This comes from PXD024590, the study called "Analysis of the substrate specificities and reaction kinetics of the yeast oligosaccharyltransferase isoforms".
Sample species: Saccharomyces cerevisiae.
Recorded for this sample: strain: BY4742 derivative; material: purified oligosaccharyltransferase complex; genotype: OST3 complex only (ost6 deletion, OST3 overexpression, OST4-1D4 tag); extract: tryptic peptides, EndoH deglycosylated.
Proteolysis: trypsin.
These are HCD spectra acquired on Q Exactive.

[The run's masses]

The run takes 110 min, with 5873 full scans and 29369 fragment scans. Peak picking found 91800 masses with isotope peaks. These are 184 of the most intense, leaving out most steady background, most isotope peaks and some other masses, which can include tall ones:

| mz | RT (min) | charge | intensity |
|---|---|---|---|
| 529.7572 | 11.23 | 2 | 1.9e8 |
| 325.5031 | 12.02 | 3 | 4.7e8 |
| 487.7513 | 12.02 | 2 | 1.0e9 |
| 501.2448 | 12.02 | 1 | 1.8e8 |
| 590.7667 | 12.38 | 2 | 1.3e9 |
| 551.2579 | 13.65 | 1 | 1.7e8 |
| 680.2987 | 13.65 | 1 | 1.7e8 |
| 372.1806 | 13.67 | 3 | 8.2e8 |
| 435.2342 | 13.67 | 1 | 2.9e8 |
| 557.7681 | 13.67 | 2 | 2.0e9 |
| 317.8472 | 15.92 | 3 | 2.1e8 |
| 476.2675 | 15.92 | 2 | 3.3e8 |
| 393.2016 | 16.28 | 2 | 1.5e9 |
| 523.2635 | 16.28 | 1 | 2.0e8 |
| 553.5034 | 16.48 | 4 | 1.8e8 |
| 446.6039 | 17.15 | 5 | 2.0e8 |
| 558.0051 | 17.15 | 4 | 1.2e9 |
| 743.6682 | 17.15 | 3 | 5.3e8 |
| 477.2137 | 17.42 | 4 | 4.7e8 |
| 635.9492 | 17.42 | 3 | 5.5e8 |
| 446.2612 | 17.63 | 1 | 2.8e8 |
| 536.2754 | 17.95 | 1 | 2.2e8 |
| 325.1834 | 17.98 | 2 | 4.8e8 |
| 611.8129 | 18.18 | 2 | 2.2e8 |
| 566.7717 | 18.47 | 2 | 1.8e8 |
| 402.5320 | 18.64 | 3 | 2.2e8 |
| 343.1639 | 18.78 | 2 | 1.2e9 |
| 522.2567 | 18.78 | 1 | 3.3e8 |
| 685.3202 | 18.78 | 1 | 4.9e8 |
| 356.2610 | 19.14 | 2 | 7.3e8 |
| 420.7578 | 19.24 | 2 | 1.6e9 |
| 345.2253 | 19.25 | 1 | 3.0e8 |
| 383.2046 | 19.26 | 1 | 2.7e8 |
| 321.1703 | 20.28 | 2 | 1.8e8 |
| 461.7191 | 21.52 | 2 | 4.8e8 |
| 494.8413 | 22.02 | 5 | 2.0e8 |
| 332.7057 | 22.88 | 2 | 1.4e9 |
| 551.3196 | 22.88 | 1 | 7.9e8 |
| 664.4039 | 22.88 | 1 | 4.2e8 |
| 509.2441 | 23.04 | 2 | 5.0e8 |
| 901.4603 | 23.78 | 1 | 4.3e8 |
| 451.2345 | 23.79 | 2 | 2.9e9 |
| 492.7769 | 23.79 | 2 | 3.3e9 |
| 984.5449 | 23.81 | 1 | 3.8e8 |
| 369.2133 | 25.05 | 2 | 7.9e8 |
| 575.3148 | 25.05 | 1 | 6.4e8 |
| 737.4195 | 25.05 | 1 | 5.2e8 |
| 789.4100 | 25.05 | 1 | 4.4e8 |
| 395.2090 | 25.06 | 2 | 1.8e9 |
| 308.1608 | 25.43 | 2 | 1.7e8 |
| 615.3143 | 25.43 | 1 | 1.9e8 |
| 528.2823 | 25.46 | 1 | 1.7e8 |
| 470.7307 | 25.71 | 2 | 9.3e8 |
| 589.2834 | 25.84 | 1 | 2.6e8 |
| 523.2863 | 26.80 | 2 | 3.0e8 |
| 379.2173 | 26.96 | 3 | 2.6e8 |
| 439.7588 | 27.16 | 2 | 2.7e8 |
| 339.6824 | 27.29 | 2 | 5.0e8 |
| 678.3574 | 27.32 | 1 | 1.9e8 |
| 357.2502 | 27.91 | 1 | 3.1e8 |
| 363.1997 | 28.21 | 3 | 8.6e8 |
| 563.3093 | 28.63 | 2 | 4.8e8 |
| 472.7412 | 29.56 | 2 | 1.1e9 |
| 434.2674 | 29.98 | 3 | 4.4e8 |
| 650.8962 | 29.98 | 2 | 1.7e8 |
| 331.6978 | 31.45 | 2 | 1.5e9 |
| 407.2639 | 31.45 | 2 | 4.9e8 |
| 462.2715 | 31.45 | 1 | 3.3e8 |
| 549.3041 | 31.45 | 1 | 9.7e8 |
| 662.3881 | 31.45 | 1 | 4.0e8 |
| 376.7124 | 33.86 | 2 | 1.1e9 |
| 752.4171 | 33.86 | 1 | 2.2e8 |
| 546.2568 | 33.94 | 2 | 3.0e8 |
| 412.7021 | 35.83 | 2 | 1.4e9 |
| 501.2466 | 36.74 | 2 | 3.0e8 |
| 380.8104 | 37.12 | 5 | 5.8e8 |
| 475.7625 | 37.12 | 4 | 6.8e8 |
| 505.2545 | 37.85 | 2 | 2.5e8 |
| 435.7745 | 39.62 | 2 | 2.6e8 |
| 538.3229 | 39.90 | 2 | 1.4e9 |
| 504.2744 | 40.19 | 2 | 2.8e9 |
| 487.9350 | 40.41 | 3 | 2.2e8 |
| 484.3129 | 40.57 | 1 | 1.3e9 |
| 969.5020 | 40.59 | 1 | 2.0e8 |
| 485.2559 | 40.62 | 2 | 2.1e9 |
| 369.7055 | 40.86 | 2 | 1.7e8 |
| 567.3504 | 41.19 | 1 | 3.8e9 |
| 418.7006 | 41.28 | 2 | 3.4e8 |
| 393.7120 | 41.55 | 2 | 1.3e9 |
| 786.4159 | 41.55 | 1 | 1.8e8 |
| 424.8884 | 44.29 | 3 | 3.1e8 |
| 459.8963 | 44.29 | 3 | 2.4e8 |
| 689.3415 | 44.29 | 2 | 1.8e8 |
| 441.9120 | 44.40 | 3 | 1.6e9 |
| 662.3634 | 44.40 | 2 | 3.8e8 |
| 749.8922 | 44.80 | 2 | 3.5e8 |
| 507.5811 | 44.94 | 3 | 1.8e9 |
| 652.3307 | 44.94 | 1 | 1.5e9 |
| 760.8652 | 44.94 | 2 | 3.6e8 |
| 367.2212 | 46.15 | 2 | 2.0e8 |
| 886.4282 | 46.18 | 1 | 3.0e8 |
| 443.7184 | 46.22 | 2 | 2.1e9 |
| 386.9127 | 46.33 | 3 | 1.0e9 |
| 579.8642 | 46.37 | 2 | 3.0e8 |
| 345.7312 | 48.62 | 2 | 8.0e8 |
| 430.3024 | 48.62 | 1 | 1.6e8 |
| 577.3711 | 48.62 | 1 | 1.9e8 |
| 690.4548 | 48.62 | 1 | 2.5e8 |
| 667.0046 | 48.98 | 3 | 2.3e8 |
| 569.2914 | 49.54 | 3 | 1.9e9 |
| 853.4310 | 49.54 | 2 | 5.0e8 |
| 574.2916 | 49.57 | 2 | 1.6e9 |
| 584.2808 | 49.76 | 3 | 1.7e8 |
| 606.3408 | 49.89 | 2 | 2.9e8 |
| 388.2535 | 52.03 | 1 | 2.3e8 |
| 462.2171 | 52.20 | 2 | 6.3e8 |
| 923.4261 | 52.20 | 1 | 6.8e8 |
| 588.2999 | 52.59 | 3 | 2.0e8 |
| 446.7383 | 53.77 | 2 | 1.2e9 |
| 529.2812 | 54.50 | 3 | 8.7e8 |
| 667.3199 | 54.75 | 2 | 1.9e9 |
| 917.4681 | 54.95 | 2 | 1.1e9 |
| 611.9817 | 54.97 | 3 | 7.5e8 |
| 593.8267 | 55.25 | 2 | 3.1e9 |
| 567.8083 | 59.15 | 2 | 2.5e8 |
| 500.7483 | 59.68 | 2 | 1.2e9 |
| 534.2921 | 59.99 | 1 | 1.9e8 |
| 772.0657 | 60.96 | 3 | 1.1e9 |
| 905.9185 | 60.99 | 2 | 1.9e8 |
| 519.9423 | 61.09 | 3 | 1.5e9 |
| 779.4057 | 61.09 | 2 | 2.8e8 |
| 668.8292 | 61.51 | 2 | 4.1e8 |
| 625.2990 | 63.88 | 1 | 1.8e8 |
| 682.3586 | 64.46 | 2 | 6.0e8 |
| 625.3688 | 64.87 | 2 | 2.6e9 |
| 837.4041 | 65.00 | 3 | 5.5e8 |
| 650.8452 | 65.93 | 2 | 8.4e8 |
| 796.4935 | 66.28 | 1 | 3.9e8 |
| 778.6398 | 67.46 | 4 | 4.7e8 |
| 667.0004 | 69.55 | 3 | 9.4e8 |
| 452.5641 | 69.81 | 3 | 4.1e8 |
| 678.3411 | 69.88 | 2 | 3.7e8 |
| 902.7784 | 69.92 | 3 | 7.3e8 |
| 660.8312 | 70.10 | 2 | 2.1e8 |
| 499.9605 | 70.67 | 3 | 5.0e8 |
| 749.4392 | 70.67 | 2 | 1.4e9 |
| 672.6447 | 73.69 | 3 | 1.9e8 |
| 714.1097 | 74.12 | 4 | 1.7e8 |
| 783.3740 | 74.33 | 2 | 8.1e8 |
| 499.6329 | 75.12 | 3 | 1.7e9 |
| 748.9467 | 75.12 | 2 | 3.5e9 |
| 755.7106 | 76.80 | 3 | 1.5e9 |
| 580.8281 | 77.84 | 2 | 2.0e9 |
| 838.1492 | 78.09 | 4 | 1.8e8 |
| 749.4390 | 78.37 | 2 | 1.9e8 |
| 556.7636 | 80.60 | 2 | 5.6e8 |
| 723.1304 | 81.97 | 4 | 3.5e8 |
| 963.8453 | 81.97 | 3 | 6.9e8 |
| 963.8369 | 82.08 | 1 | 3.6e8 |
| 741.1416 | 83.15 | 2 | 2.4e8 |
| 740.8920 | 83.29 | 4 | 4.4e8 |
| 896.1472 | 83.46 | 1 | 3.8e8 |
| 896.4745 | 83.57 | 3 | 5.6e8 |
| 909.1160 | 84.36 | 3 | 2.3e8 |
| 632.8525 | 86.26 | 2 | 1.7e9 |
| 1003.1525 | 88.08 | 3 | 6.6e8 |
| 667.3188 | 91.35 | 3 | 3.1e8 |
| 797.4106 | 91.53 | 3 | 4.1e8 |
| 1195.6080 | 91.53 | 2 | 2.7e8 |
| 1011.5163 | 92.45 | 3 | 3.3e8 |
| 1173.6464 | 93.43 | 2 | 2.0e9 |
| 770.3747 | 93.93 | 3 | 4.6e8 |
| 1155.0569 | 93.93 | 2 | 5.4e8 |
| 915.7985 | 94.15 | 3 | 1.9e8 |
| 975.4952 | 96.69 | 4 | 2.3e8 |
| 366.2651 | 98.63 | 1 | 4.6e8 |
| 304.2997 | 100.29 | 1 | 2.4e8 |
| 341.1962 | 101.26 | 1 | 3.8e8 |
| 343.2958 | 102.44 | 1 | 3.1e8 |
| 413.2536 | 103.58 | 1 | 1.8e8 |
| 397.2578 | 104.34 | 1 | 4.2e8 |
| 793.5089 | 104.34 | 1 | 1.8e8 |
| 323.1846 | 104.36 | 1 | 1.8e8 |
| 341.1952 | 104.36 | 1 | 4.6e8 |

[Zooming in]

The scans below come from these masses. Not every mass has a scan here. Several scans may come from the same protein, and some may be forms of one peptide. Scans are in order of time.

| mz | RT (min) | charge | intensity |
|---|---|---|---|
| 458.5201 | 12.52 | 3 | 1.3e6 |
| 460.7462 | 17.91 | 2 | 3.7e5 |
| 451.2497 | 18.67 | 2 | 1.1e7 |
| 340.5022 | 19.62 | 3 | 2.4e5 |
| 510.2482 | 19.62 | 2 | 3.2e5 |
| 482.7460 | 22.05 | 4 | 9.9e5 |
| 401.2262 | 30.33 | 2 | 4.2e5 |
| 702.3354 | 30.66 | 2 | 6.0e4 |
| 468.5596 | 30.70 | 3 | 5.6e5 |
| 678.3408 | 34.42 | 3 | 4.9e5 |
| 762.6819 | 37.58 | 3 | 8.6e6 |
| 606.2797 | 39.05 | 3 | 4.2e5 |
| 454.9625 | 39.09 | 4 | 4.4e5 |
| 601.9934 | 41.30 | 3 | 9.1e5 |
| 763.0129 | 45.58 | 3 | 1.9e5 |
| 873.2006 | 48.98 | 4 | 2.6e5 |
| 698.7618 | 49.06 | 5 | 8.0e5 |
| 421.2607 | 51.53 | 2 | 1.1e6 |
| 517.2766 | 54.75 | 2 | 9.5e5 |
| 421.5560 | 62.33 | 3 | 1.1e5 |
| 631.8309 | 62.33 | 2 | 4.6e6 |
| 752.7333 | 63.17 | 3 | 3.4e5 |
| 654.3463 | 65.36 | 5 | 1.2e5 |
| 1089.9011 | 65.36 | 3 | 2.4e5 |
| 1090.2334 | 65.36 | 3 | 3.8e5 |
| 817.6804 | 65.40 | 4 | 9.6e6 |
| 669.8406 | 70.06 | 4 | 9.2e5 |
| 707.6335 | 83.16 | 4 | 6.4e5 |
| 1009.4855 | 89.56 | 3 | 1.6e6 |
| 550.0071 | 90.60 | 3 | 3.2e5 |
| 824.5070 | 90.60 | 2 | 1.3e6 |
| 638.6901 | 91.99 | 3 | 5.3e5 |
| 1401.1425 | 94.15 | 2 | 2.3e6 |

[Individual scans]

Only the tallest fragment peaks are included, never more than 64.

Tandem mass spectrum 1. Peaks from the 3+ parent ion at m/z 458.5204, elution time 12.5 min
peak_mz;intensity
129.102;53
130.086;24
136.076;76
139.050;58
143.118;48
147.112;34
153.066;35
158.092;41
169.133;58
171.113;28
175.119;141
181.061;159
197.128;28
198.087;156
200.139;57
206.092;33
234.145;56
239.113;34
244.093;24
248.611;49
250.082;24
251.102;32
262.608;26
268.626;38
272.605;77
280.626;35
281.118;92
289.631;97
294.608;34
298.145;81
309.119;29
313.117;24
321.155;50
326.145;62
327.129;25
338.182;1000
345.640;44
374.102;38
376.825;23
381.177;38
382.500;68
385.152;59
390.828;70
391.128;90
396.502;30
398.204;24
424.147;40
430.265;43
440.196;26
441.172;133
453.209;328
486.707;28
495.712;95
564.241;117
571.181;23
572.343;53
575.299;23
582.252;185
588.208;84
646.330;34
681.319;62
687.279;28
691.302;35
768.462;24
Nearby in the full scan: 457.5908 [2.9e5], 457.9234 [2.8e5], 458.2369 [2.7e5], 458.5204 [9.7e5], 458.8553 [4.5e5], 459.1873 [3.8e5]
What each peak is: none
ID: unknown

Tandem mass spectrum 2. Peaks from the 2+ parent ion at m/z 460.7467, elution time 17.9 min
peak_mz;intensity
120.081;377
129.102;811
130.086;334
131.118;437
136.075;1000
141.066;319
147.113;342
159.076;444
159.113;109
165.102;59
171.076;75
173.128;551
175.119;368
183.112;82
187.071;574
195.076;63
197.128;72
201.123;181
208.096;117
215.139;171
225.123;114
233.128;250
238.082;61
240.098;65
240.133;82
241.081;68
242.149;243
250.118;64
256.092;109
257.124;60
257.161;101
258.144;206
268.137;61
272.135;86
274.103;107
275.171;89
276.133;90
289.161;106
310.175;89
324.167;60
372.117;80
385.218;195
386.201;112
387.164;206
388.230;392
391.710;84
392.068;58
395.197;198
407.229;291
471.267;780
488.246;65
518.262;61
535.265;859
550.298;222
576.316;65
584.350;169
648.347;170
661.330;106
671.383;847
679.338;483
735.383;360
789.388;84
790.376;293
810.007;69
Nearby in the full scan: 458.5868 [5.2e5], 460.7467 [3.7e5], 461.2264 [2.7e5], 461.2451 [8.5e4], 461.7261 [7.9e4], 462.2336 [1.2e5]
What each peak is:
147.113 y1 +K
275.171 y2 +Q
550.298 y4 +FQ
679.338 y5 +E
242.149 b2 +LQ
518.262 b4 +EF
129.102 y1-H2O
130.086 y1-NH3
257.161 y2-H2O
258.144 y2-NH3
385.218 y3-H2O
386.201 y3-NH3
661.330 y5-H2O
789.388 y6-H2O
790.376 y6-NH3
395.197 y6-H2O^2
225.123 b2-NH3
120.081 immonium F
ID: LQEFQQK (prob. 98%)
From: Probable phosphatase PSR2 (PSR2, Q07949)
Likely also present: GESIM[Oxidation]VNR [z=2] - y1 175.119, b2 187.071, b3 274.103, y2 289.161, y3 388.230, y4 535.265, y5 648.347, y6 735.383

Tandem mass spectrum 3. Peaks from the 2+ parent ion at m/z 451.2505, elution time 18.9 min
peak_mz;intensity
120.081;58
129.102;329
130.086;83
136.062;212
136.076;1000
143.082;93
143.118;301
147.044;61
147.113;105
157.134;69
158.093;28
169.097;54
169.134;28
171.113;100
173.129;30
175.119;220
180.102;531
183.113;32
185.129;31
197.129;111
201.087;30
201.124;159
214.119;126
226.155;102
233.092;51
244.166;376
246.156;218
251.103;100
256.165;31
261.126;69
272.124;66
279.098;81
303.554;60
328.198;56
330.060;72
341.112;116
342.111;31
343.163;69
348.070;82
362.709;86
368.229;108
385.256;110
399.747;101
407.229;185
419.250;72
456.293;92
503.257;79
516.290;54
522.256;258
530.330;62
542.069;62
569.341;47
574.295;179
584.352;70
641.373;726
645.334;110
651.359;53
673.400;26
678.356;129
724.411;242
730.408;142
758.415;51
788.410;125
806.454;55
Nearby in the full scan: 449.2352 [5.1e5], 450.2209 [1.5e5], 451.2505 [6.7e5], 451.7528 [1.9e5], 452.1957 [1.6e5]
What each peak is:
175.119 y1 +R
385.256 y3 +PI
456.293 y4 +A
584.352 y5 +Q
641.373 y6 +G
788.410 y7 +M[Oxidation]
261.126 b2 +IM[Oxidation]
158.093 y1-NH3
368.229 y3-NH3
724.411 y7-CH4SO
197.129 b2-CH4SO
419.250 parent-CH4SO^2
ID: IM[Oxidation]GQAPIR (prob. 99%)
From: Protein RCR2 (RCR2, Q03446)

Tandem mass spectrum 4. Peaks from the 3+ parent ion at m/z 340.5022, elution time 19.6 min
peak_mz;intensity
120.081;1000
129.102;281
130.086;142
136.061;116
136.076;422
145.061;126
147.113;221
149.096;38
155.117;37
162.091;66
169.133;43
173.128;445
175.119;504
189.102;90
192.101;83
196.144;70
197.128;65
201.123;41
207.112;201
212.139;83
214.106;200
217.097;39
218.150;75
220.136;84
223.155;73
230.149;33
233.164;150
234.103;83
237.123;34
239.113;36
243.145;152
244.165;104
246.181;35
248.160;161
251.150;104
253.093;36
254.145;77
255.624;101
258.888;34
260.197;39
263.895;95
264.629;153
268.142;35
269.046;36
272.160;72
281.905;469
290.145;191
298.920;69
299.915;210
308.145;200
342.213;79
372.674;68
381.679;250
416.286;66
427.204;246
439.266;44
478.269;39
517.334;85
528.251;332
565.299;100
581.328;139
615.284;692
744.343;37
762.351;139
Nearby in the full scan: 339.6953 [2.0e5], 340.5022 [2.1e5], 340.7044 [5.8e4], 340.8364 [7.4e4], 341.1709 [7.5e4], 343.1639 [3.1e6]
What each peak is:
175.119 y1 +R
290.145 y2 +D
427.204 y3 +H
214.106 y3^2
528.251 y4 +T
264.629 y4^2
615.284 y5 +S
308.145 y5^2
762.351 y6 +F
381.679 y6^2
145.061 b2 +GS
255.624 y4-H2O^2
744.343 y6-H2O
372.674 y6-H2O^2
230.149 a3
173.128 internal SI-CO
201.123 internal SI
239.113 internal TH
253.093 internal HD
120.081 immonium F
ID: GSIFSTHDR (prob. 99%)
From: Vacuolar protein sorting/targeting protein VPS10 (PEP1, P32319)

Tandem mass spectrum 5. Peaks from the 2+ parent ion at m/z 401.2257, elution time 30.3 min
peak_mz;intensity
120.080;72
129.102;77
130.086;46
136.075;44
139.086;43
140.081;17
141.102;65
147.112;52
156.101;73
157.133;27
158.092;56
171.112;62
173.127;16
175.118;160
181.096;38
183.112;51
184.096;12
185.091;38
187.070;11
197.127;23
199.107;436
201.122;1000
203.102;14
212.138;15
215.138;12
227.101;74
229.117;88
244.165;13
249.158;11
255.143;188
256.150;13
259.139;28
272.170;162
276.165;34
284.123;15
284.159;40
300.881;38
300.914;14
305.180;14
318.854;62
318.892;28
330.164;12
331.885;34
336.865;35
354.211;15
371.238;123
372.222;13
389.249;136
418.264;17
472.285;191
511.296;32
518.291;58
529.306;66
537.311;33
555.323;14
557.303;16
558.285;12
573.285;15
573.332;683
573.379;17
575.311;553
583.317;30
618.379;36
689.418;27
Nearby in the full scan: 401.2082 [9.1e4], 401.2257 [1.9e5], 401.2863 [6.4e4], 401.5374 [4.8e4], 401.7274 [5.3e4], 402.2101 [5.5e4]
What each peak is:
175.118 y1 +R
272.170 y2 +P
371.238 y3 +V
472.285 y4 +T
573.332 y5 +T
229.117 b2 +DI
330.164 b3 +T
158.092 y1-NH3
255.143 y2-NH3
354.211 y3-NH3
555.323 y5-H2O
201.122 a2
185.091 internal TT-H2O
197.127 internal VP
203.102 internal TT
215.138 internal IT
ID: DITTVPR (prob. 98%)
From: Vacuolar protein sorting/targeting protein VPS10 (PEP1, P32319)

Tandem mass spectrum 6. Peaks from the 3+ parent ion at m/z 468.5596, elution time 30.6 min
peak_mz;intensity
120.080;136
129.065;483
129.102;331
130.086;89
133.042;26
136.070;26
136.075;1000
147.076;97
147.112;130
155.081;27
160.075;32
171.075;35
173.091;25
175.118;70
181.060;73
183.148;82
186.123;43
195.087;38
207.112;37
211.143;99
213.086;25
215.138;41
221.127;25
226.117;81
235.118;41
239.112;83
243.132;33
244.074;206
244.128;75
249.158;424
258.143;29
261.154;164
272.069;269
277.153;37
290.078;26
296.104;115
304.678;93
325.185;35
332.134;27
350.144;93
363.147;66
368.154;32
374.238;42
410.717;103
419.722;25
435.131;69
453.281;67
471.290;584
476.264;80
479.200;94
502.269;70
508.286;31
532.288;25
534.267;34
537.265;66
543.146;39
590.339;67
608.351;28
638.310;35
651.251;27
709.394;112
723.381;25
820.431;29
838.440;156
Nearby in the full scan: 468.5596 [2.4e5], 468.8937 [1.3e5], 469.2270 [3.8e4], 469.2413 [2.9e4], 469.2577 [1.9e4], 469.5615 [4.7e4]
What each peak is:
147.112 y1 +K
261.154 y2 +N
374.238 y3 +L
471.290 y4 +P
608.351 y5 +H
304.678 y5^2
709.394 y6 +T
838.440 y7 +E
419.722 y7^2
476.264 y8^2 +I
290.078 b2 +EC[Carbamidomethyl]
129.102 y1-H2O
130.086 y1-NH3
244.128 y2-NH3
453.281 y4-H2O
820.431 y7-H2O
410.717 y7-H2O^2
272.069 b2-H2O
435.131 b3-H2O
183.148 internal PL-CO
211.143 internal PL
215.138 internal IE-CO
235.118 internal HP
239.112 internal TH
243.132 internal IE
249.158 internal YI-CO
277.153 internal YI
325.185 internal PLN
350.144 internal ETH-H2O
368.154 internal ETH
133.042 immonium C(cam)
136.075 immonium Y
ID: EC[Carbamidomethyl]YIETHPLNK (prob. 99%)
From: Vacuolar protein sorting/targeting protein VPS10 (PEP1, P32319)

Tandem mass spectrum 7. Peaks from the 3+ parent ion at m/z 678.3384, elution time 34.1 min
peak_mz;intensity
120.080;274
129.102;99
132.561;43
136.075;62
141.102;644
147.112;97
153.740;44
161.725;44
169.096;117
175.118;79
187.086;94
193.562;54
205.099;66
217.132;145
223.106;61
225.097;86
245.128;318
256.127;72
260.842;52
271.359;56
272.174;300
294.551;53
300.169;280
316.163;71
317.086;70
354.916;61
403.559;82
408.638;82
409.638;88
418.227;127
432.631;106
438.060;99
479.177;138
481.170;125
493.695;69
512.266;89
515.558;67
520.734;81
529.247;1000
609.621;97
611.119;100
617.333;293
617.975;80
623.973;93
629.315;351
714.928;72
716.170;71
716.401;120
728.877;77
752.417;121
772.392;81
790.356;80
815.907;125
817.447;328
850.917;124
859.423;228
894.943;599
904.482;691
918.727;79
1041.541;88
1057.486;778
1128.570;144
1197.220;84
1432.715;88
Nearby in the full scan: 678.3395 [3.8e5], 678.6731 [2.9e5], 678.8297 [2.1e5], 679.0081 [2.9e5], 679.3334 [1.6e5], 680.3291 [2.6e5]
What each peak is:
175.118 y1 +R
617.333 y5
716.401 y6 +V
817.447 y7 +T
904.482 y8 +S
1041.541 y9 +H
1128.570 y10 +S
728.877 y14^2
772.392 y15^2 +S
815.907 y16^2 +S
859.423 y17^2 +S
894.943 y18^2 +A
629.315 y19^3 +P
245.128 b2 +FP
316.163 b3 +A
300.169 y5-H2O^2
512.266 y9-H2O^2
850.917 y17-NH3^2
217.132 a2
256.127 internal PAS
120.080 immonium F
ID: FPASSSTGGISHSTVTNVQR (prob. 99%)
From: Protein BOP3 (BOP3, P53958)

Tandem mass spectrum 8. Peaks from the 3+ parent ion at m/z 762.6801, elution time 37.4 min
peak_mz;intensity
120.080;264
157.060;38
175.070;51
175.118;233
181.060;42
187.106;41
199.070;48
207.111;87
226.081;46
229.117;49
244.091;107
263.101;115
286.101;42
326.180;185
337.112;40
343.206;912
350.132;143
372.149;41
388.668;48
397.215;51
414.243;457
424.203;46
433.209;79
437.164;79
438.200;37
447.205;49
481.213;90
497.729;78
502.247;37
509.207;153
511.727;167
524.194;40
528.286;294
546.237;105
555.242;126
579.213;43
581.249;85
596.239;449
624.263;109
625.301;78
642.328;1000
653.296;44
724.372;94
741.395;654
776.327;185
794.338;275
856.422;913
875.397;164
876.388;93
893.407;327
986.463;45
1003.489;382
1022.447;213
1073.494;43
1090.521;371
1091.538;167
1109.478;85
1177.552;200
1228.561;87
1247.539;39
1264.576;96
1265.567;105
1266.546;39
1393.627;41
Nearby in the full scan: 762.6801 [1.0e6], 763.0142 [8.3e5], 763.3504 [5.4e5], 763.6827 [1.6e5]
What each peak is:
175.118 y1 +R
343.206 y3 +PA
414.243 y4 +A
528.286 y5 +N
642.328 y6 +N
741.395 y7 +V
856.422 y8 +D
1003.489 y9 +F
502.247 y9^2
1090.521 y10 +S
1177.552 y11 +S
1264.576 y12 +S
1393.627 y13 +E
244.091 b2 +NE
372.149 b3 +Q
509.207 b4 +H
596.239 b5 +S
794.338 b7 +PT
893.407 b8 +V
447.205 b8^2
1022.447 b9 +E
511.727 b9^2
1109.478 b10 +S
555.242 b10^2
326.180 y3-NH3
397.215 y4-NH3
625.301 y6-NH3
724.372 y7-NH3
986.463 y9-NH3
1073.494 y10-NH3
226.081 b2-H2O
579.213 b5-NH3
776.327 b7-H2O
388.668 b7-H2O^2
875.397 b8-H2O
438.200 b8-H2O^2
546.237 b10-H2O^2
481.213 a4
157.060 internal SS-H2O
175.070 internal SS
229.117 internal VE
263.101 internal FD
350.132 internal SFD
437.164 internal SSFD
120.080 immonium F
ID: NEQHSPTVESSSFDVNNAPAR (prob. 90%)
From: Protein RCR2 (RCR2, Q03446)

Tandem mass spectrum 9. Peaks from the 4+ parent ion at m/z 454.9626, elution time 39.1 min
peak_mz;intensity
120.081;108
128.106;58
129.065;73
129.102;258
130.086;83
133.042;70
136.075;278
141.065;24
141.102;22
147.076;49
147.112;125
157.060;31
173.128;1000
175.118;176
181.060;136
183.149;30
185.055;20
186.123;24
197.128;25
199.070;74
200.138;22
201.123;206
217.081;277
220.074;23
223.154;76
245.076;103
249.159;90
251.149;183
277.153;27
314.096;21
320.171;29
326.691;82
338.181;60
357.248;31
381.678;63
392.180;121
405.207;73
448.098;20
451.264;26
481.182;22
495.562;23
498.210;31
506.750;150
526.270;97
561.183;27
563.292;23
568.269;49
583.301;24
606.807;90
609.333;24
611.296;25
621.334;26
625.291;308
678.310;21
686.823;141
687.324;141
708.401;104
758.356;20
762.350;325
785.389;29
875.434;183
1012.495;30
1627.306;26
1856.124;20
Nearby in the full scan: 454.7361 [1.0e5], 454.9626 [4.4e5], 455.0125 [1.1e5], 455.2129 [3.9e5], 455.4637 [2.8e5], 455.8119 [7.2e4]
What each peak is:
175.118 y1 +R
405.207 y3 +TE
568.269 y4 +Y
625.291 y5 +G
762.350 y6 +H
381.678 y6^2
875.434 y7 +L
1012.495 y8 +H
506.750 y8^2
563.292 y9^2 +L
606.807 y10^2 +S
686.823 y11^2 +C[Carbamidomethyl]
201.123 b2 +SL
678.310 y11-NH3^2
173.128 a2
217.081 internal DE-CO
223.154 internal LH-CO
245.076 internal DE
251.149 internal LH
320.171 internal SLH-H2O
338.181 internal SLH
451.264 internal SLHL
498.210 internal C[Carbamidomethyl]SLH
133.042 immonium C(cam)
136.075 immonium Y
687.324 y11^2 iso1
ID: SLDEC[Carbamidomethyl]SLHLHGYTER (prob. 99%)
From: Vacuolar protein sorting/targeting protein VPS10 (PEP1, P32319)

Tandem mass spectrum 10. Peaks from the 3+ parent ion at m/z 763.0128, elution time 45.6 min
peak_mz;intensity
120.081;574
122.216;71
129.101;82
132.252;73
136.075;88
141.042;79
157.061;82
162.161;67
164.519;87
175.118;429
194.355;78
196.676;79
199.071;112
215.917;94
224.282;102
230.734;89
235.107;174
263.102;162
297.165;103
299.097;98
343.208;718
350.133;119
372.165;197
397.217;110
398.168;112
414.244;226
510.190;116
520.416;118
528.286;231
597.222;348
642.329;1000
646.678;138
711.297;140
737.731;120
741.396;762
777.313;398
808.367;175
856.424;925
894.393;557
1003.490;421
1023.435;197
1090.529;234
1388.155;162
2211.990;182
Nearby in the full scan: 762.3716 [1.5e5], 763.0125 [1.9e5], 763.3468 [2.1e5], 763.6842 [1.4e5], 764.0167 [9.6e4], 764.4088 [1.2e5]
Relative to scan 8, this peptide measures about 1.00 Da heavier. Shared peaks include scan 8's y3, y4, y5, y6, y7, y8, y9 and y10. Moved by the same mass: scan 8's b5 to 597.222, b8 to 894.393, b9 to 1023.435.
What each peak is:
175.118 y1 +R
343.208 y3 +PA
414.244 y4 +A
528.286 y5 +N
642.329 y6 +N
741.396 y7 +V
856.424 y8 +D
1003.490 y9 +F
1090.529 y10 +S
510.190 b4
597.222 b5 +S
398.168 b7^2 +PT
894.393 b8 +V
1023.435 b9 +E
397.217 y4-NH3
777.313 b7-H2O
235.107 internal SF
263.102 internal FD
350.133 internal SFD
120.081 immonium F
ID: N[Deamidated]EQHSPTVESSSFDVNNAPAR (prob. 75%); alternatively NEQ[Deamidated]HSPTVESSSFDVNNAPAR (prob. 20%)
From: Protein RCR2 (RCR2, Q03446)

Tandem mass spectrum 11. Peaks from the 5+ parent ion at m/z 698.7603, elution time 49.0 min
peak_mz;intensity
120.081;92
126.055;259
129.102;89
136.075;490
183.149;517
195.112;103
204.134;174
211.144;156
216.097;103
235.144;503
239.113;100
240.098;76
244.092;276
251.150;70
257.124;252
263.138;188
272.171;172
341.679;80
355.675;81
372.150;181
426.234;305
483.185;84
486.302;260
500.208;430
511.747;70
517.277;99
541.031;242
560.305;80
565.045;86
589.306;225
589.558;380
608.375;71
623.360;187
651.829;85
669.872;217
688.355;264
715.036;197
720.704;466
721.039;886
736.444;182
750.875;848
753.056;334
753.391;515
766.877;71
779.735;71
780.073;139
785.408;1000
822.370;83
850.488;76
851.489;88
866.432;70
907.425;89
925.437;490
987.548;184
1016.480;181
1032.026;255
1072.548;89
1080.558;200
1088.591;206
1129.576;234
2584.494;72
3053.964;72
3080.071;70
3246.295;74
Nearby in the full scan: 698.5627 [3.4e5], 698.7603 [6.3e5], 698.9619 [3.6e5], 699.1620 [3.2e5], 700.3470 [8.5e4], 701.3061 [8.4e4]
What each peak is:
272.171 y2 +PR
486.302 y4 +TI
623.360 y5 +H
736.444 y6 +L
850.488 y7 +N
987.548 y8 +H
1088.591 y9 +T
669.872 y11^2 +LH
1032.026 y17^2
688.355 y17^3
1080.558 y18^2 +P
720.704 y18^3
753.056 y19^3 +P
785.408 y20^3 +P
244.092 b2 +DQ
372.150 b3 +Q
500.208 b4 +Q
925.437 b8
235.144 y4-NH3^2
483.185 b4-NH3
907.425 b8-H2O
216.097 a2
183.149 internal PL-CO
195.112 internal PP
211.144 internal PL
239.113 internal HT
251.150 internal LH
257.124 internal QQ
426.234 internal QPLS
517.277 internal PPPPQ
721.039 y18^3 iso1
753.391 y19^3 iso1
851.489 y7 iso1
ID: DQQQPLSQPLPPPPQQQQDLHTHNLHTIPR via the M+1 peak (prob. 95%)
From: Protein BOP3 (BOP3, P53958)

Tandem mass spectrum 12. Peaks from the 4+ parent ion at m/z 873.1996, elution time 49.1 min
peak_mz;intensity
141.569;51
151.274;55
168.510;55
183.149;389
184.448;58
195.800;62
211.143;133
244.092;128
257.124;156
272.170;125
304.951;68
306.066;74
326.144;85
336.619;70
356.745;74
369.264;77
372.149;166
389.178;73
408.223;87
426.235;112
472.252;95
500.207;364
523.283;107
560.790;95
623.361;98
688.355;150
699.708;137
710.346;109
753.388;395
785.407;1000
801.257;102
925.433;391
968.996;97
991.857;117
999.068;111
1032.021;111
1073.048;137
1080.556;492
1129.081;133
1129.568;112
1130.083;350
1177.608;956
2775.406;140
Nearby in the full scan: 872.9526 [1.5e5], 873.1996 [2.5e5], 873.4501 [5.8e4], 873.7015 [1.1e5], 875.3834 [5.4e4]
What each peak is:
272.170 y2 +PR
623.361 y5 +HTI
1032.021 y17^2
688.355 y17^3
1080.556 y18^2 +P
1129.081 y19^2 +P
1177.608 y20^2 +P
785.407 y20^3
244.092 b2 +DQ
372.149 b3 +Q
500.207 b4 +Q
710.346 b6 +PL
925.433 b8 +SQ
183.149 internal PL-CO
211.143 internal PL
257.124 internal QQ
426.235 internal QPLS
523.283 internal PLSQP
ID: DQQQPLSQPLPPPPQQQQDLHTHNLHTIPR via the M+1 peak (prob. 90%)
From: Protein BOP3 (BOP3, P53958)

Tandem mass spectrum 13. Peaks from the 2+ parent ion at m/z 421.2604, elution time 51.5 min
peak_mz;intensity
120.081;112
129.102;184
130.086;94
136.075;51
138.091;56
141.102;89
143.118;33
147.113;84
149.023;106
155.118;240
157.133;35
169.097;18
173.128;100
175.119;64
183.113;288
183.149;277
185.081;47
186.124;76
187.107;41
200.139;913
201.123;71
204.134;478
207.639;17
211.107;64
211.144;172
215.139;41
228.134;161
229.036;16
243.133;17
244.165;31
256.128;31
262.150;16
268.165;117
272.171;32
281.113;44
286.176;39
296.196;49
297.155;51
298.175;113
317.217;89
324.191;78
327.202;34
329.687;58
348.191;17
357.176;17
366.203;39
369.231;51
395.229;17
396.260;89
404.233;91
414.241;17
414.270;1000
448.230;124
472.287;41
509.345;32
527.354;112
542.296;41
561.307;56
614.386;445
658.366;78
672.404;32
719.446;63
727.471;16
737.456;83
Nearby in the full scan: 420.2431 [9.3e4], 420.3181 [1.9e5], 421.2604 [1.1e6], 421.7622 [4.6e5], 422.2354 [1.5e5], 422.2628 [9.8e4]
What each peak is:
147.113 y1 +K
204.134 y2 +G
317.217 y3 +I
414.270 y4 +P
207.639 y4^2
527.354 y5 +L
614.386 y6 +S
727.471 y7 +L
228.134 b2 +NL
129.102 y1-H2O
130.086 y1-NH3
186.124 y2-H2O
187.107 y2-NH3
396.260 y4-H2O
211.107 b2-NH3
297.155 b3-H2O
200.139 a2
173.128 internal LS-CO
183.113 internal LS-H2O
183.149 internal LP-CO
201.123 internal LS
211.144 internal LP
268.165 internal PIG
298.175 internal SLP
ID: NLSLPIGK (prob. 99%)
From: Protein BOP3 (BOP3, P53958)

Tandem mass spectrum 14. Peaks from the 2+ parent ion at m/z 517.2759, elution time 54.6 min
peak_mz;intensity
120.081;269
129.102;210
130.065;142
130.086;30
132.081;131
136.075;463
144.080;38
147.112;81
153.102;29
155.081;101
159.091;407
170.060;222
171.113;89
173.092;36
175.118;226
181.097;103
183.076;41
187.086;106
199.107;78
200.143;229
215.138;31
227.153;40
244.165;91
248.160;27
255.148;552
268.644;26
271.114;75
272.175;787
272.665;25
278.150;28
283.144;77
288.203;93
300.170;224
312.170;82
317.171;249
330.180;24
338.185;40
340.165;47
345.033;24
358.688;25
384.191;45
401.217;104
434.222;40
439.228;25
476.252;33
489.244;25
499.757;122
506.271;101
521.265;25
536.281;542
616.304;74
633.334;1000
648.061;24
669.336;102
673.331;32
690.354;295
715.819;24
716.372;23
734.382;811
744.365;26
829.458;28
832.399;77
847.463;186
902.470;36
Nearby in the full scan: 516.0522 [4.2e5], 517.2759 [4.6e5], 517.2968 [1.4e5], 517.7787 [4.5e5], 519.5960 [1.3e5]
What each peak is:
175.118 y1 +R
338.185 y2 +Y
439.228 y3 +T
536.281 y4 +P
268.644 y4^2
633.334 y5 +P
317.171 y5^2
734.382 y6 +T
847.463 y7 +L
300.170 b2 +WL
401.217 b3 +T
616.304 y5-NH3
716.372 y6-H2O
358.688 y6-H2O^2
829.458 y7-H2O
272.175 a2
171.113 internal TP-CO
181.097 internal TP-H2O
199.107 internal TP
215.138 internal LT
136.075 immonium Y
159.091 immonium W
ID: WLTPPTYR (prob. 99%)
From: Protein RCR2 (RCR2, Q03446)

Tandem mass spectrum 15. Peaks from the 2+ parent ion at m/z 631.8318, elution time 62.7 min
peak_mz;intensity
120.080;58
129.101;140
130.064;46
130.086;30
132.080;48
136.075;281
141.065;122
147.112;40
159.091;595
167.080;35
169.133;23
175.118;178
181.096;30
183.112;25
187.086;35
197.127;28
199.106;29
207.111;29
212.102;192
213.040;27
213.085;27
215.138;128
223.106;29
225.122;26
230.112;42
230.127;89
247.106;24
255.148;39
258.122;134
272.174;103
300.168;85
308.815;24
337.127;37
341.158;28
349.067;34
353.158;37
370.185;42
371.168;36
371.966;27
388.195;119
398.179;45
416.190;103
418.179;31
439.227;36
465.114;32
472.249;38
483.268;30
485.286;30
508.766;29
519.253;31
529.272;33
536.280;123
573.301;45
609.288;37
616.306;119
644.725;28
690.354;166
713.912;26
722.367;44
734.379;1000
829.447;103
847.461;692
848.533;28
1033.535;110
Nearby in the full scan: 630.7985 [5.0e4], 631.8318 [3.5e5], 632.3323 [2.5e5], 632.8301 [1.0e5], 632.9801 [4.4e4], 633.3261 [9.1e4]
Against scan 14, the neutral mass is about 229.11 Da heavier. Shared peaks include that scan's y1, y3, y4, y6 and y7. Shifted by that mass: that scan's b2 to 529.272 (b5 here).
What each peak is:
175.118 y1 +R
439.227 y3 +TY
536.280 y4 +P
734.379 y6 +TP
847.461 y7 +L
1033.535 y8 +W
230.112 b3 +GTA
416.190 b4 +W
529.272 b5 +L
519.253 y4-NH3
616.306 y5-NH3
829.447 y7-H2O
141.065 b2-H2O
212.102 b3-H2O
398.179 b4-H2O
388.195 a4
181.096 internal TP-H2O
197.127 internal LT-H2O
199.106 internal TP
215.138 internal LT
230.127 internal AW-CO
258.122 internal AW
272.174 internal WL-CO
300.168 internal WL
472.249 internal TAWL
136.075 immonium Y
159.091 immonium W
ID: GTAWLTPPTYR (prob. 99%)
From: Protein RCR2 (RCR2, Q03446)

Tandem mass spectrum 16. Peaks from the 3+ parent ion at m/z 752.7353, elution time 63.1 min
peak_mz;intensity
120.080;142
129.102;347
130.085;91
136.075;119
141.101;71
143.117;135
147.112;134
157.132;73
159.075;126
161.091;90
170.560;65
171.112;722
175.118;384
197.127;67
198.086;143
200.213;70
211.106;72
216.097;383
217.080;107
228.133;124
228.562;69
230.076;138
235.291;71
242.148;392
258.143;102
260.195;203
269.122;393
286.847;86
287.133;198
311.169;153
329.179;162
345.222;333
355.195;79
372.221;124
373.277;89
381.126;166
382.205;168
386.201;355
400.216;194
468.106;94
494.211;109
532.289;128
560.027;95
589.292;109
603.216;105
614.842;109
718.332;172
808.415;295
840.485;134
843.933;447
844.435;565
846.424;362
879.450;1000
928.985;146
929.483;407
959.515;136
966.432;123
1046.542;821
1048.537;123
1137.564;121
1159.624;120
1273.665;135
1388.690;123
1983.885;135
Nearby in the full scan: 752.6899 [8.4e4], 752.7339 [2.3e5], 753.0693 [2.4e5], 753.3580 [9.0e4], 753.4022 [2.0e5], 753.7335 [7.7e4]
What each peak is:
175.118 y1 +R
345.222 y3 +VA
589.292 y5 +ED
718.332 y6 +E
846.424 y7 +K
959.515 y8 +I
1046.542 y9 +S
1159.624 y10 +I
1273.665 y11 +N
1388.690 y12 +D
808.415 y14^2 +LN
843.933 y15^2 +A
879.450 y16^2 +A
928.985 y17^2 +V
171.112 b2 +IG
242.148 b3 +A
329.179 b4 +S
400.216 b5 +A
311.169 b4-H2O
382.205 b5-H2O
143.117 a2
372.221 a5
159.075 internal AS
198.086 internal GAS-H2O
216.097 internal GAS
228.133 internal LN
230.076 internal ND
258.143 internal KE
287.133 internal GASA
844.435 y15^2 iso1
ID: IGASAVAALNDNISIKEEDVAR (prob. 99%)
From: Protein BOP3 (BOP3, P53958)

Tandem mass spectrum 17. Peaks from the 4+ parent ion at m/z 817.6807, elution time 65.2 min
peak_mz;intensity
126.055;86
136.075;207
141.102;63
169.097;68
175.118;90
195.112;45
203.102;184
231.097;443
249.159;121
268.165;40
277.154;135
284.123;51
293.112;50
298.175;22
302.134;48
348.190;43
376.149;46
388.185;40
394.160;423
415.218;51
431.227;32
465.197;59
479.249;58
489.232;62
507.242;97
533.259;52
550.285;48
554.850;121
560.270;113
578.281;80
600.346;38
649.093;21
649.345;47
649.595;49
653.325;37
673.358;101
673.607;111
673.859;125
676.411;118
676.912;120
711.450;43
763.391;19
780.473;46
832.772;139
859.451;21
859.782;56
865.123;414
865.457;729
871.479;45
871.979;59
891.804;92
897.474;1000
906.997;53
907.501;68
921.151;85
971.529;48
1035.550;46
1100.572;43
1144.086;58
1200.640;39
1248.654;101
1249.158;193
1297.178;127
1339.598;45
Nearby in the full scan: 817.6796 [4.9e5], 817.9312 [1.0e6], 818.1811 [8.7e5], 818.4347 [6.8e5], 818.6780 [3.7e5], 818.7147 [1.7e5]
What each peak is:
175.118 y1 +R
711.450 y7
554.850 y10^2 +LQR
676.411 y12^2 +KD
871.479 y16^2
906.997 y17^2 +A
1035.550 y19^2 +EQ
1248.654 y23^2
832.772 y23^3
1297.178 y24^2 +P
865.123 y24^3
897.474 y25^3 +P
921.151 y26^3 +A
231.097 b2 +TE
394.160 b3 +Y
507.242 b4 +L
578.281 b5 +A
376.149 b3-H2O
489.232 b4-H2O
560.270 b5-H2O
203.102 a2
479.249 a4
550.285 a5
141.102 internal AP-CO
169.097 internal AP
195.112 internal PP
249.159 internal YL-CO
268.165 internal PVA
277.154 internal YL
293.112 internal EY
298.175 internal PLS
348.190 internal YLA
136.075 immonium Y
676.912 y12^2 iso1
865.457 y24^3 iso1
871.979 y16^2 iso1
907.501 y17^2 iso1
1249.158 y23^2 iso1
ID: TEYLAPPPLSEEQASSTDKDLQRPVAAVVR (prob. 90%)
From: Protein RCR2 (RCR2, Q03446)

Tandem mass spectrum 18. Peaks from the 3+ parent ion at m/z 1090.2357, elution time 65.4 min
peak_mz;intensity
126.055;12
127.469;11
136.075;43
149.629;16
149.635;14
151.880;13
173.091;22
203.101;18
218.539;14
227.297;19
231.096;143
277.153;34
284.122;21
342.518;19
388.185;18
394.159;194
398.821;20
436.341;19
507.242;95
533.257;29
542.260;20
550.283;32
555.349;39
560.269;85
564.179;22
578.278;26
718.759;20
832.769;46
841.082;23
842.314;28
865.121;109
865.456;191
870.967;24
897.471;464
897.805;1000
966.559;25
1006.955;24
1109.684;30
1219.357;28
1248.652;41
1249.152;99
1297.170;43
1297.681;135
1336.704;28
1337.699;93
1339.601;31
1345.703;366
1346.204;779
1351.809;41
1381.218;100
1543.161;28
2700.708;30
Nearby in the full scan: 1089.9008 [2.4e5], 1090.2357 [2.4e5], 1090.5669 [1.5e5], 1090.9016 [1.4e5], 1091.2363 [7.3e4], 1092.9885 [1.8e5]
What each peak is:
1351.809 y12
1248.652 y23^2
1297.170 y24^2 +P
1345.703 y25^2 +P
1381.218 y26^2 +A
231.096 b2 +TE
394.159 b3 +Y
507.242 b4 +L
578.278 b5 +A
1336.704 y25-H2O^2
560.269 b5-H2O
203.101 a2
550.283 a5
136.075 immonium Y
1249.152 y23^2 iso1
1297.681 y24^2 iso1
1346.204 y25^2 iso1
ID: TEYLAPPPLSEEQASSTDKDLQRPVAAVVR via the M+1 peak (prob. 60%)
From: Protein RCR2 (RCR2, Q03446), if the peptide is right

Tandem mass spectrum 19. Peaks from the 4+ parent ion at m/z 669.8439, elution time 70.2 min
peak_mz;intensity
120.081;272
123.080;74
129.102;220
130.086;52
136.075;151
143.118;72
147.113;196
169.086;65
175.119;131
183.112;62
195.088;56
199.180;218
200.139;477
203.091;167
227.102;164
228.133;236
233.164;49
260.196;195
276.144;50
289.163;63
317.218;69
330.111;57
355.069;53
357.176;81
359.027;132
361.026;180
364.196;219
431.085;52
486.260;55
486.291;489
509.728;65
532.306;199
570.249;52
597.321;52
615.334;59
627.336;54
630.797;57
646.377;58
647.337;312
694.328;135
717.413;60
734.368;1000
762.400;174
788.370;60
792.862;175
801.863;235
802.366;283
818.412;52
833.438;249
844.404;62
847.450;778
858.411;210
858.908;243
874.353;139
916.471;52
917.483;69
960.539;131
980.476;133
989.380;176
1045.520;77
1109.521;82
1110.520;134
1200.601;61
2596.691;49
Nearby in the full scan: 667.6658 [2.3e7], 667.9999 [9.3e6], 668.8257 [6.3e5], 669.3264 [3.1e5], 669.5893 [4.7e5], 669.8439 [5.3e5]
What each peak is:
147.113 y1 +K
260.196 y2 +L
317.218 y3 +G
532.306 y5 +SQ
647.337 y6 +D
734.368 y7 +S
847.450 y8 +I
960.539 y9 +L
874.353 b7
989.380 b8 +D
801.863 b14^2
858.411 b15^2 +I
129.102 y1-H2O
130.086 y1-NH3
792.862 b14-H2O^2
802.366 b14^2 iso1
858.908 b15^2 iso1
ID: ERSDQEEDKGIVSEILISDSQGLK via the M+1 peak (prob. 90%)
From: Vacuolar protein sorting/targeting protein VPS10 (PEP1, P32319)

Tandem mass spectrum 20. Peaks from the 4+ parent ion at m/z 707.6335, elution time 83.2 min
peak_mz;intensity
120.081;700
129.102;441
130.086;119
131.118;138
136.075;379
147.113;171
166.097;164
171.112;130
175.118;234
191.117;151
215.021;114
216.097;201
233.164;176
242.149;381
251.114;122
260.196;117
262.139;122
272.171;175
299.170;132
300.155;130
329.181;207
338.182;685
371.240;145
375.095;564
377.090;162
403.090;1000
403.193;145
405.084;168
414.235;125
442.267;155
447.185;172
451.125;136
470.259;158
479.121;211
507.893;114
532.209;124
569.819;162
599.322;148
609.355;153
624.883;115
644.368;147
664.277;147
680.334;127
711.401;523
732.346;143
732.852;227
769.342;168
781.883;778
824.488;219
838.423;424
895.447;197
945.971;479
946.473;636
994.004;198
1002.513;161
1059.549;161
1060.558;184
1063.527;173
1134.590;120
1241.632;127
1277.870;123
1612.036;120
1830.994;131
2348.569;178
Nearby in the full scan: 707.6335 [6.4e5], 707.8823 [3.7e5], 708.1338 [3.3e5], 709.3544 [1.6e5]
What each peak is:
147.113 y1 +K
262.139 y2 +D
1060.558 y9
732.346 y13^2
781.883 y14^2 +V
838.423 y15^2 +I
895.447 y16^2 +N
945.971 y17^2 +T
1002.513 y18^2 +L
242.149 b2 +IQ
299.170 b3 +G
711.401 b7
824.488 b8 +I
129.102 y1-H2O
130.086 y1-NH3
994.004 y18-NH3^2
300.155 internal GLE
329.181 internal LTN
414.235 internal NIVS
442.267 internal ILTN
732.852 y13^2 iso1
946.473 y17^2 iso1
ID: IQGLEGIILTNIVSNSDKVAENKEDK (prob. 90%)
From: Vacuolar protein sorting/targeting protein VPS10 (PEP1, P32319)

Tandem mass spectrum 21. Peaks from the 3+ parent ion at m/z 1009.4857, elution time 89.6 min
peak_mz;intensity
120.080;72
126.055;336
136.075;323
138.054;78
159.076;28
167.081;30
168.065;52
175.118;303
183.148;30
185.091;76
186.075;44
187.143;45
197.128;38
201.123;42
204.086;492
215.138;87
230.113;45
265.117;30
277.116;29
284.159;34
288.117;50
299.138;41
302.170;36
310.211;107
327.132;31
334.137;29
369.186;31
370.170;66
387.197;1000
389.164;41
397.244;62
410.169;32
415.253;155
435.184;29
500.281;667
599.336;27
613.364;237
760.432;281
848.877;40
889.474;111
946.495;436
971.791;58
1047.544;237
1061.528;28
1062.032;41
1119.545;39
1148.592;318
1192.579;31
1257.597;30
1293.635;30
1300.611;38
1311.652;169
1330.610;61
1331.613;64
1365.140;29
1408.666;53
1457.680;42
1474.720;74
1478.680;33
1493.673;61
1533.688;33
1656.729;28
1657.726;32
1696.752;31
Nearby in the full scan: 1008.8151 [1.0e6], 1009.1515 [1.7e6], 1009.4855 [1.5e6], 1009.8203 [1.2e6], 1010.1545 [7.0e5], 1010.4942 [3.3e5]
What each peak is:
175.118 y1 +R
1478.680 y13
1061.528 y18^2
1192.579 y20^2 +FD
1300.611 y22^2 +SE
1365.140 y23^2 +E
1408.666 y24^2 +S
971.791 y25^3 +P
183.148 a2
120.080 immonium F
1062.032 y18^2 iso1
ID: IPSESEFDFNLLRPTMNNFVNGQSNR (prob. 90%)
From: Protein RCR2 (RCR2, Q03446)

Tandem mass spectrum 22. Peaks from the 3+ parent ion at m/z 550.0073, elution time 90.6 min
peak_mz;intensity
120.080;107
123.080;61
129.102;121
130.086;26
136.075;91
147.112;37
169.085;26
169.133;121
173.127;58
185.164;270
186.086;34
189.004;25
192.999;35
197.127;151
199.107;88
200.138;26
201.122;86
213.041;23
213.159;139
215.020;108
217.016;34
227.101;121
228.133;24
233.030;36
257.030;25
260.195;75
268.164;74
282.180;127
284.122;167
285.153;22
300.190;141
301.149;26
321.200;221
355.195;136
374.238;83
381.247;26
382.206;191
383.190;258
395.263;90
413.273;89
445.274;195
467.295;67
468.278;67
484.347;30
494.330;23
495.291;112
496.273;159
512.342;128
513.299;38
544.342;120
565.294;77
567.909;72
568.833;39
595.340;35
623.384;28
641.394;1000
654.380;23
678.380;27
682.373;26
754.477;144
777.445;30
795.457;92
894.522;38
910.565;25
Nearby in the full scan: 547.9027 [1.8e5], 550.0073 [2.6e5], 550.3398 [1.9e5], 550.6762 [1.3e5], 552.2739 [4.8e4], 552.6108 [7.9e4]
What each peak is:
147.112 y1 +K
260.195 y2 +L
374.238 y3 +N
445.274 y4 +A
544.342 y5 +V
641.394 y6 +P
321.200 y6^2
754.477 y7 +I
910.565 y9 +GV
568.833 y11^2 +PE
213.159 b2 +LV
300.190 b3 +S
413.273 b4 +L
512.342 b5 +V
795.457 b8 +PEG
894.522 b9 +V
129.102 y1-H2O
130.086 y1-NH3
282.180 b3-H2O
395.263 b4-H2O
494.330 b5-H2O
777.445 b8-H2O
185.164 a2
484.347 a5
169.133 internal VP-CO
173.127 internal SL-CO
186.086 internal AN
197.127 internal VP
199.107 internal PE-CO
200.138 internal NL-CO
201.122 internal SL
227.101 internal PE
228.133 internal NL
268.164 internal PVA
284.122 internal PEG
285.153 internal VAN
381.247 internal IPVA
382.206 internal PVAN
383.190 internal VPEG
495.291 internal PVANL
496.273 internal PEGVI
ID: LVSLVPEGVIPVANLK (prob. 99%)
From: Golgi to ER traffic protein 2 (GET2, P40056)

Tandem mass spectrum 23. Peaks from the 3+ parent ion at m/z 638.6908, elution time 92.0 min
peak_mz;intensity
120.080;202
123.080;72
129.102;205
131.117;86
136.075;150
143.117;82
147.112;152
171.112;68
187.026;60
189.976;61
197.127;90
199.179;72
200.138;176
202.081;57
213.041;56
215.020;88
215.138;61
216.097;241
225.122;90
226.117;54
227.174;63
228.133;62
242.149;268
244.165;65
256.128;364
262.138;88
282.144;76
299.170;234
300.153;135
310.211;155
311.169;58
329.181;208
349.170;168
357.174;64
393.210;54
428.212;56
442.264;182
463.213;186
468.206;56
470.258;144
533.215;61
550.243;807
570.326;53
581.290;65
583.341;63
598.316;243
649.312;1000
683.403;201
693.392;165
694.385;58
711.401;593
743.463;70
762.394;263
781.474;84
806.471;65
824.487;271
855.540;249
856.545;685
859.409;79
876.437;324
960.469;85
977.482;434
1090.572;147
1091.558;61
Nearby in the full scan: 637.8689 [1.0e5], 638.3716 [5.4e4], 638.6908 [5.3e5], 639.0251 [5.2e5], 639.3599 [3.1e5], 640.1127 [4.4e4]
Against scan 20, this peptide measures about 913.45 Da lighter. Shared peaks include that scan's b2, b3, b7, b8, y1 and y2.
What each peak is:
147.112 y1 +K
262.138 y2 +D
349.170 y3 +S
463.213 y4 +N
550.243 y5 +S
649.312 y6 +V
762.394 y7 +I
876.437 y8 +N
977.482 y9 +T
1090.572 y10 +L
242.149 b2 +IQ
299.170 b3 +G
598.316 b6 +LEG
711.401 b7 +I
824.487 b8 +I
129.102 y1-H2O
533.215 y5-NH3
859.409 y8-NH3
225.122 b2-NH3
282.144 b3-NH3
581.290 b6-NH3
693.392 b7-H2O
806.471 b8-H2O
570.326 a6
683.403 a7
143.117 internal GL-CO
171.112 internal GL
197.127 internal LT-H2O
199.179 internal II-CO
200.138 internal NI-CO
202.081 internal SN
215.138 internal LT
216.097 internal TN
227.174 internal II
228.133 internal NI
300.153 internal GLE
311.169 internal LTN-H2O
329.181 internal LTN
357.174 internal GLEG
428.212 internal QGLE
442.264 internal ILTN
ID: IQGLEGIILTNIVSNSDK (prob. 99%)
From: Vacuolar protein sorting/targeting protein VPS10 (PEP1, P32319)

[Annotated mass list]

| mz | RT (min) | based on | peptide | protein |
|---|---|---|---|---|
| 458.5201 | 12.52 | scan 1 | not assigned | - |
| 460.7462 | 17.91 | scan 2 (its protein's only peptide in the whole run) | LQEFQQK | PSR2 (rests on one peptide) |
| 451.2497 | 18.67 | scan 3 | IM[Oxidation]GQAPIR | RCR2 |
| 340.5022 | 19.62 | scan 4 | GSIFSTHDR | PEP1 |
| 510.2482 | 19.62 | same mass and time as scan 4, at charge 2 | GSIFSTHDR | PEP1 |
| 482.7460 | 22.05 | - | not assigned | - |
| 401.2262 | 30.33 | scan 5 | DITTVPR | PEP1 |
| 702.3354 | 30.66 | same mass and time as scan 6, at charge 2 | EC[Carbamidomethyl]YIETHPLNK | PEP1 |
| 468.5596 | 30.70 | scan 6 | EC[Carbamidomethyl]YIETHPLNK | PEP1 |
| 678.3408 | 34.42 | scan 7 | FPASSSTGGISHSTVTNVQR | BOP3 |
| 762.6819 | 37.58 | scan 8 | NEQHSPTVESSSFDVNNAPAR | RCR2 |
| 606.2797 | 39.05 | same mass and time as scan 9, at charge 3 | SLDEC[Carbamidomethyl]SLHLHGYTER | PEP1 |
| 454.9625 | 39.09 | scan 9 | SLDEC[Carbamidomethyl]SLHLHGYTER | PEP1 |
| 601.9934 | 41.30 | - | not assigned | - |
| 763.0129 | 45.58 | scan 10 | N[Deamidated]EQHSPTVESSSFDVNNAPAR (site uncertain) | RCR2 |
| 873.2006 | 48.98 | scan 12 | DQQQPLSQPLPPPPQQQQDLHTHNLHTIPR via the M+1 peak | BOP3 |
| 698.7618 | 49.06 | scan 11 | DQQQPLSQPLPPPPQQQQDLHTHNLHTIPR via the M+1 peak | BOP3 |
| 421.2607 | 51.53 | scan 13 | NLSLPIGK | BOP3 |
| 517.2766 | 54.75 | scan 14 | WLTPPTYR | RCR2 |
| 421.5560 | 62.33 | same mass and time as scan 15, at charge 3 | GTAWLTPPTYR | RCR2 |
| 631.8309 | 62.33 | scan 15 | GTAWLTPPTYR | RCR2 |
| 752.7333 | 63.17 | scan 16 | IGASAVAALNDNISIKEEDVAR | BOP3 |
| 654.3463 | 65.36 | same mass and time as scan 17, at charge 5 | TEYLAPPPLSEEQASSTDKDLQRPVAAVVR | RCR2 |
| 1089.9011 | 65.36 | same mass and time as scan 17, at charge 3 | TEYLAPPPLSEEQASSTDKDLQRPVAAVVR | RCR2 |
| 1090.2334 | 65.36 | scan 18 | TEYLAPPPLSEEQASSTDKDLQRPVAAVVR via the M+1 peak (uncertain) | RCR2, if the peptide is right |
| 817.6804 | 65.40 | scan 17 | TEYLAPPPLSEEQASSTDKDLQRPVAAVVR | RCR2 |
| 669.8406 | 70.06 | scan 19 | ERSDQEEDKGIVSEILISDSQGLK via the M+1 peak | PEP1 |
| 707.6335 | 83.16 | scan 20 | IQGLEGIILTNIVSNSDKVAENKEDK | PEP1 |
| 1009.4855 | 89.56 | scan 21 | IPSESEFDFNLLRPTMNNFVNGQSNR | RCR2 |
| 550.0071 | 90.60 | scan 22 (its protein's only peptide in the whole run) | LVSLVPEGVIPVANLK | GET2 (rests on one peptide) |
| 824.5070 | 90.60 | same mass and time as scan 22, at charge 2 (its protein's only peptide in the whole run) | LVSLVPEGVIPVANLK | GET2 (rests on one peptide) |
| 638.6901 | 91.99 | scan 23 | IQGLEGIILTNIVSNSDK | PEP1 |
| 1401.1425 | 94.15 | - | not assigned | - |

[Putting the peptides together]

- Scans 3, 8, 10, 14, 15, 17 and 21: 6 peptides of Protein RCR2 (RCR2, Q03446). These scans cover residues 67-85 and 129-205 of its 210 residues. Scan 18 may belong here too.
- Scans 4, 5, 6, 9, 19, 20 and 23: 7 peptides of Vacuolar protein sorting/targeting protein VPS10 (PEP1, P32319). These scans cover residues 126-136, 338-361, 803-811, 1034-1059, 1094-1108 and 1207-1213 of its 1579 residues.
- Scans 7, 11, 12, 13 and 16: 4 peptides of Protein BOP3 (BOP3, P53958). These scans cover residues 157-176, 184-205, 229-236 and 255-284 of its 396 residues.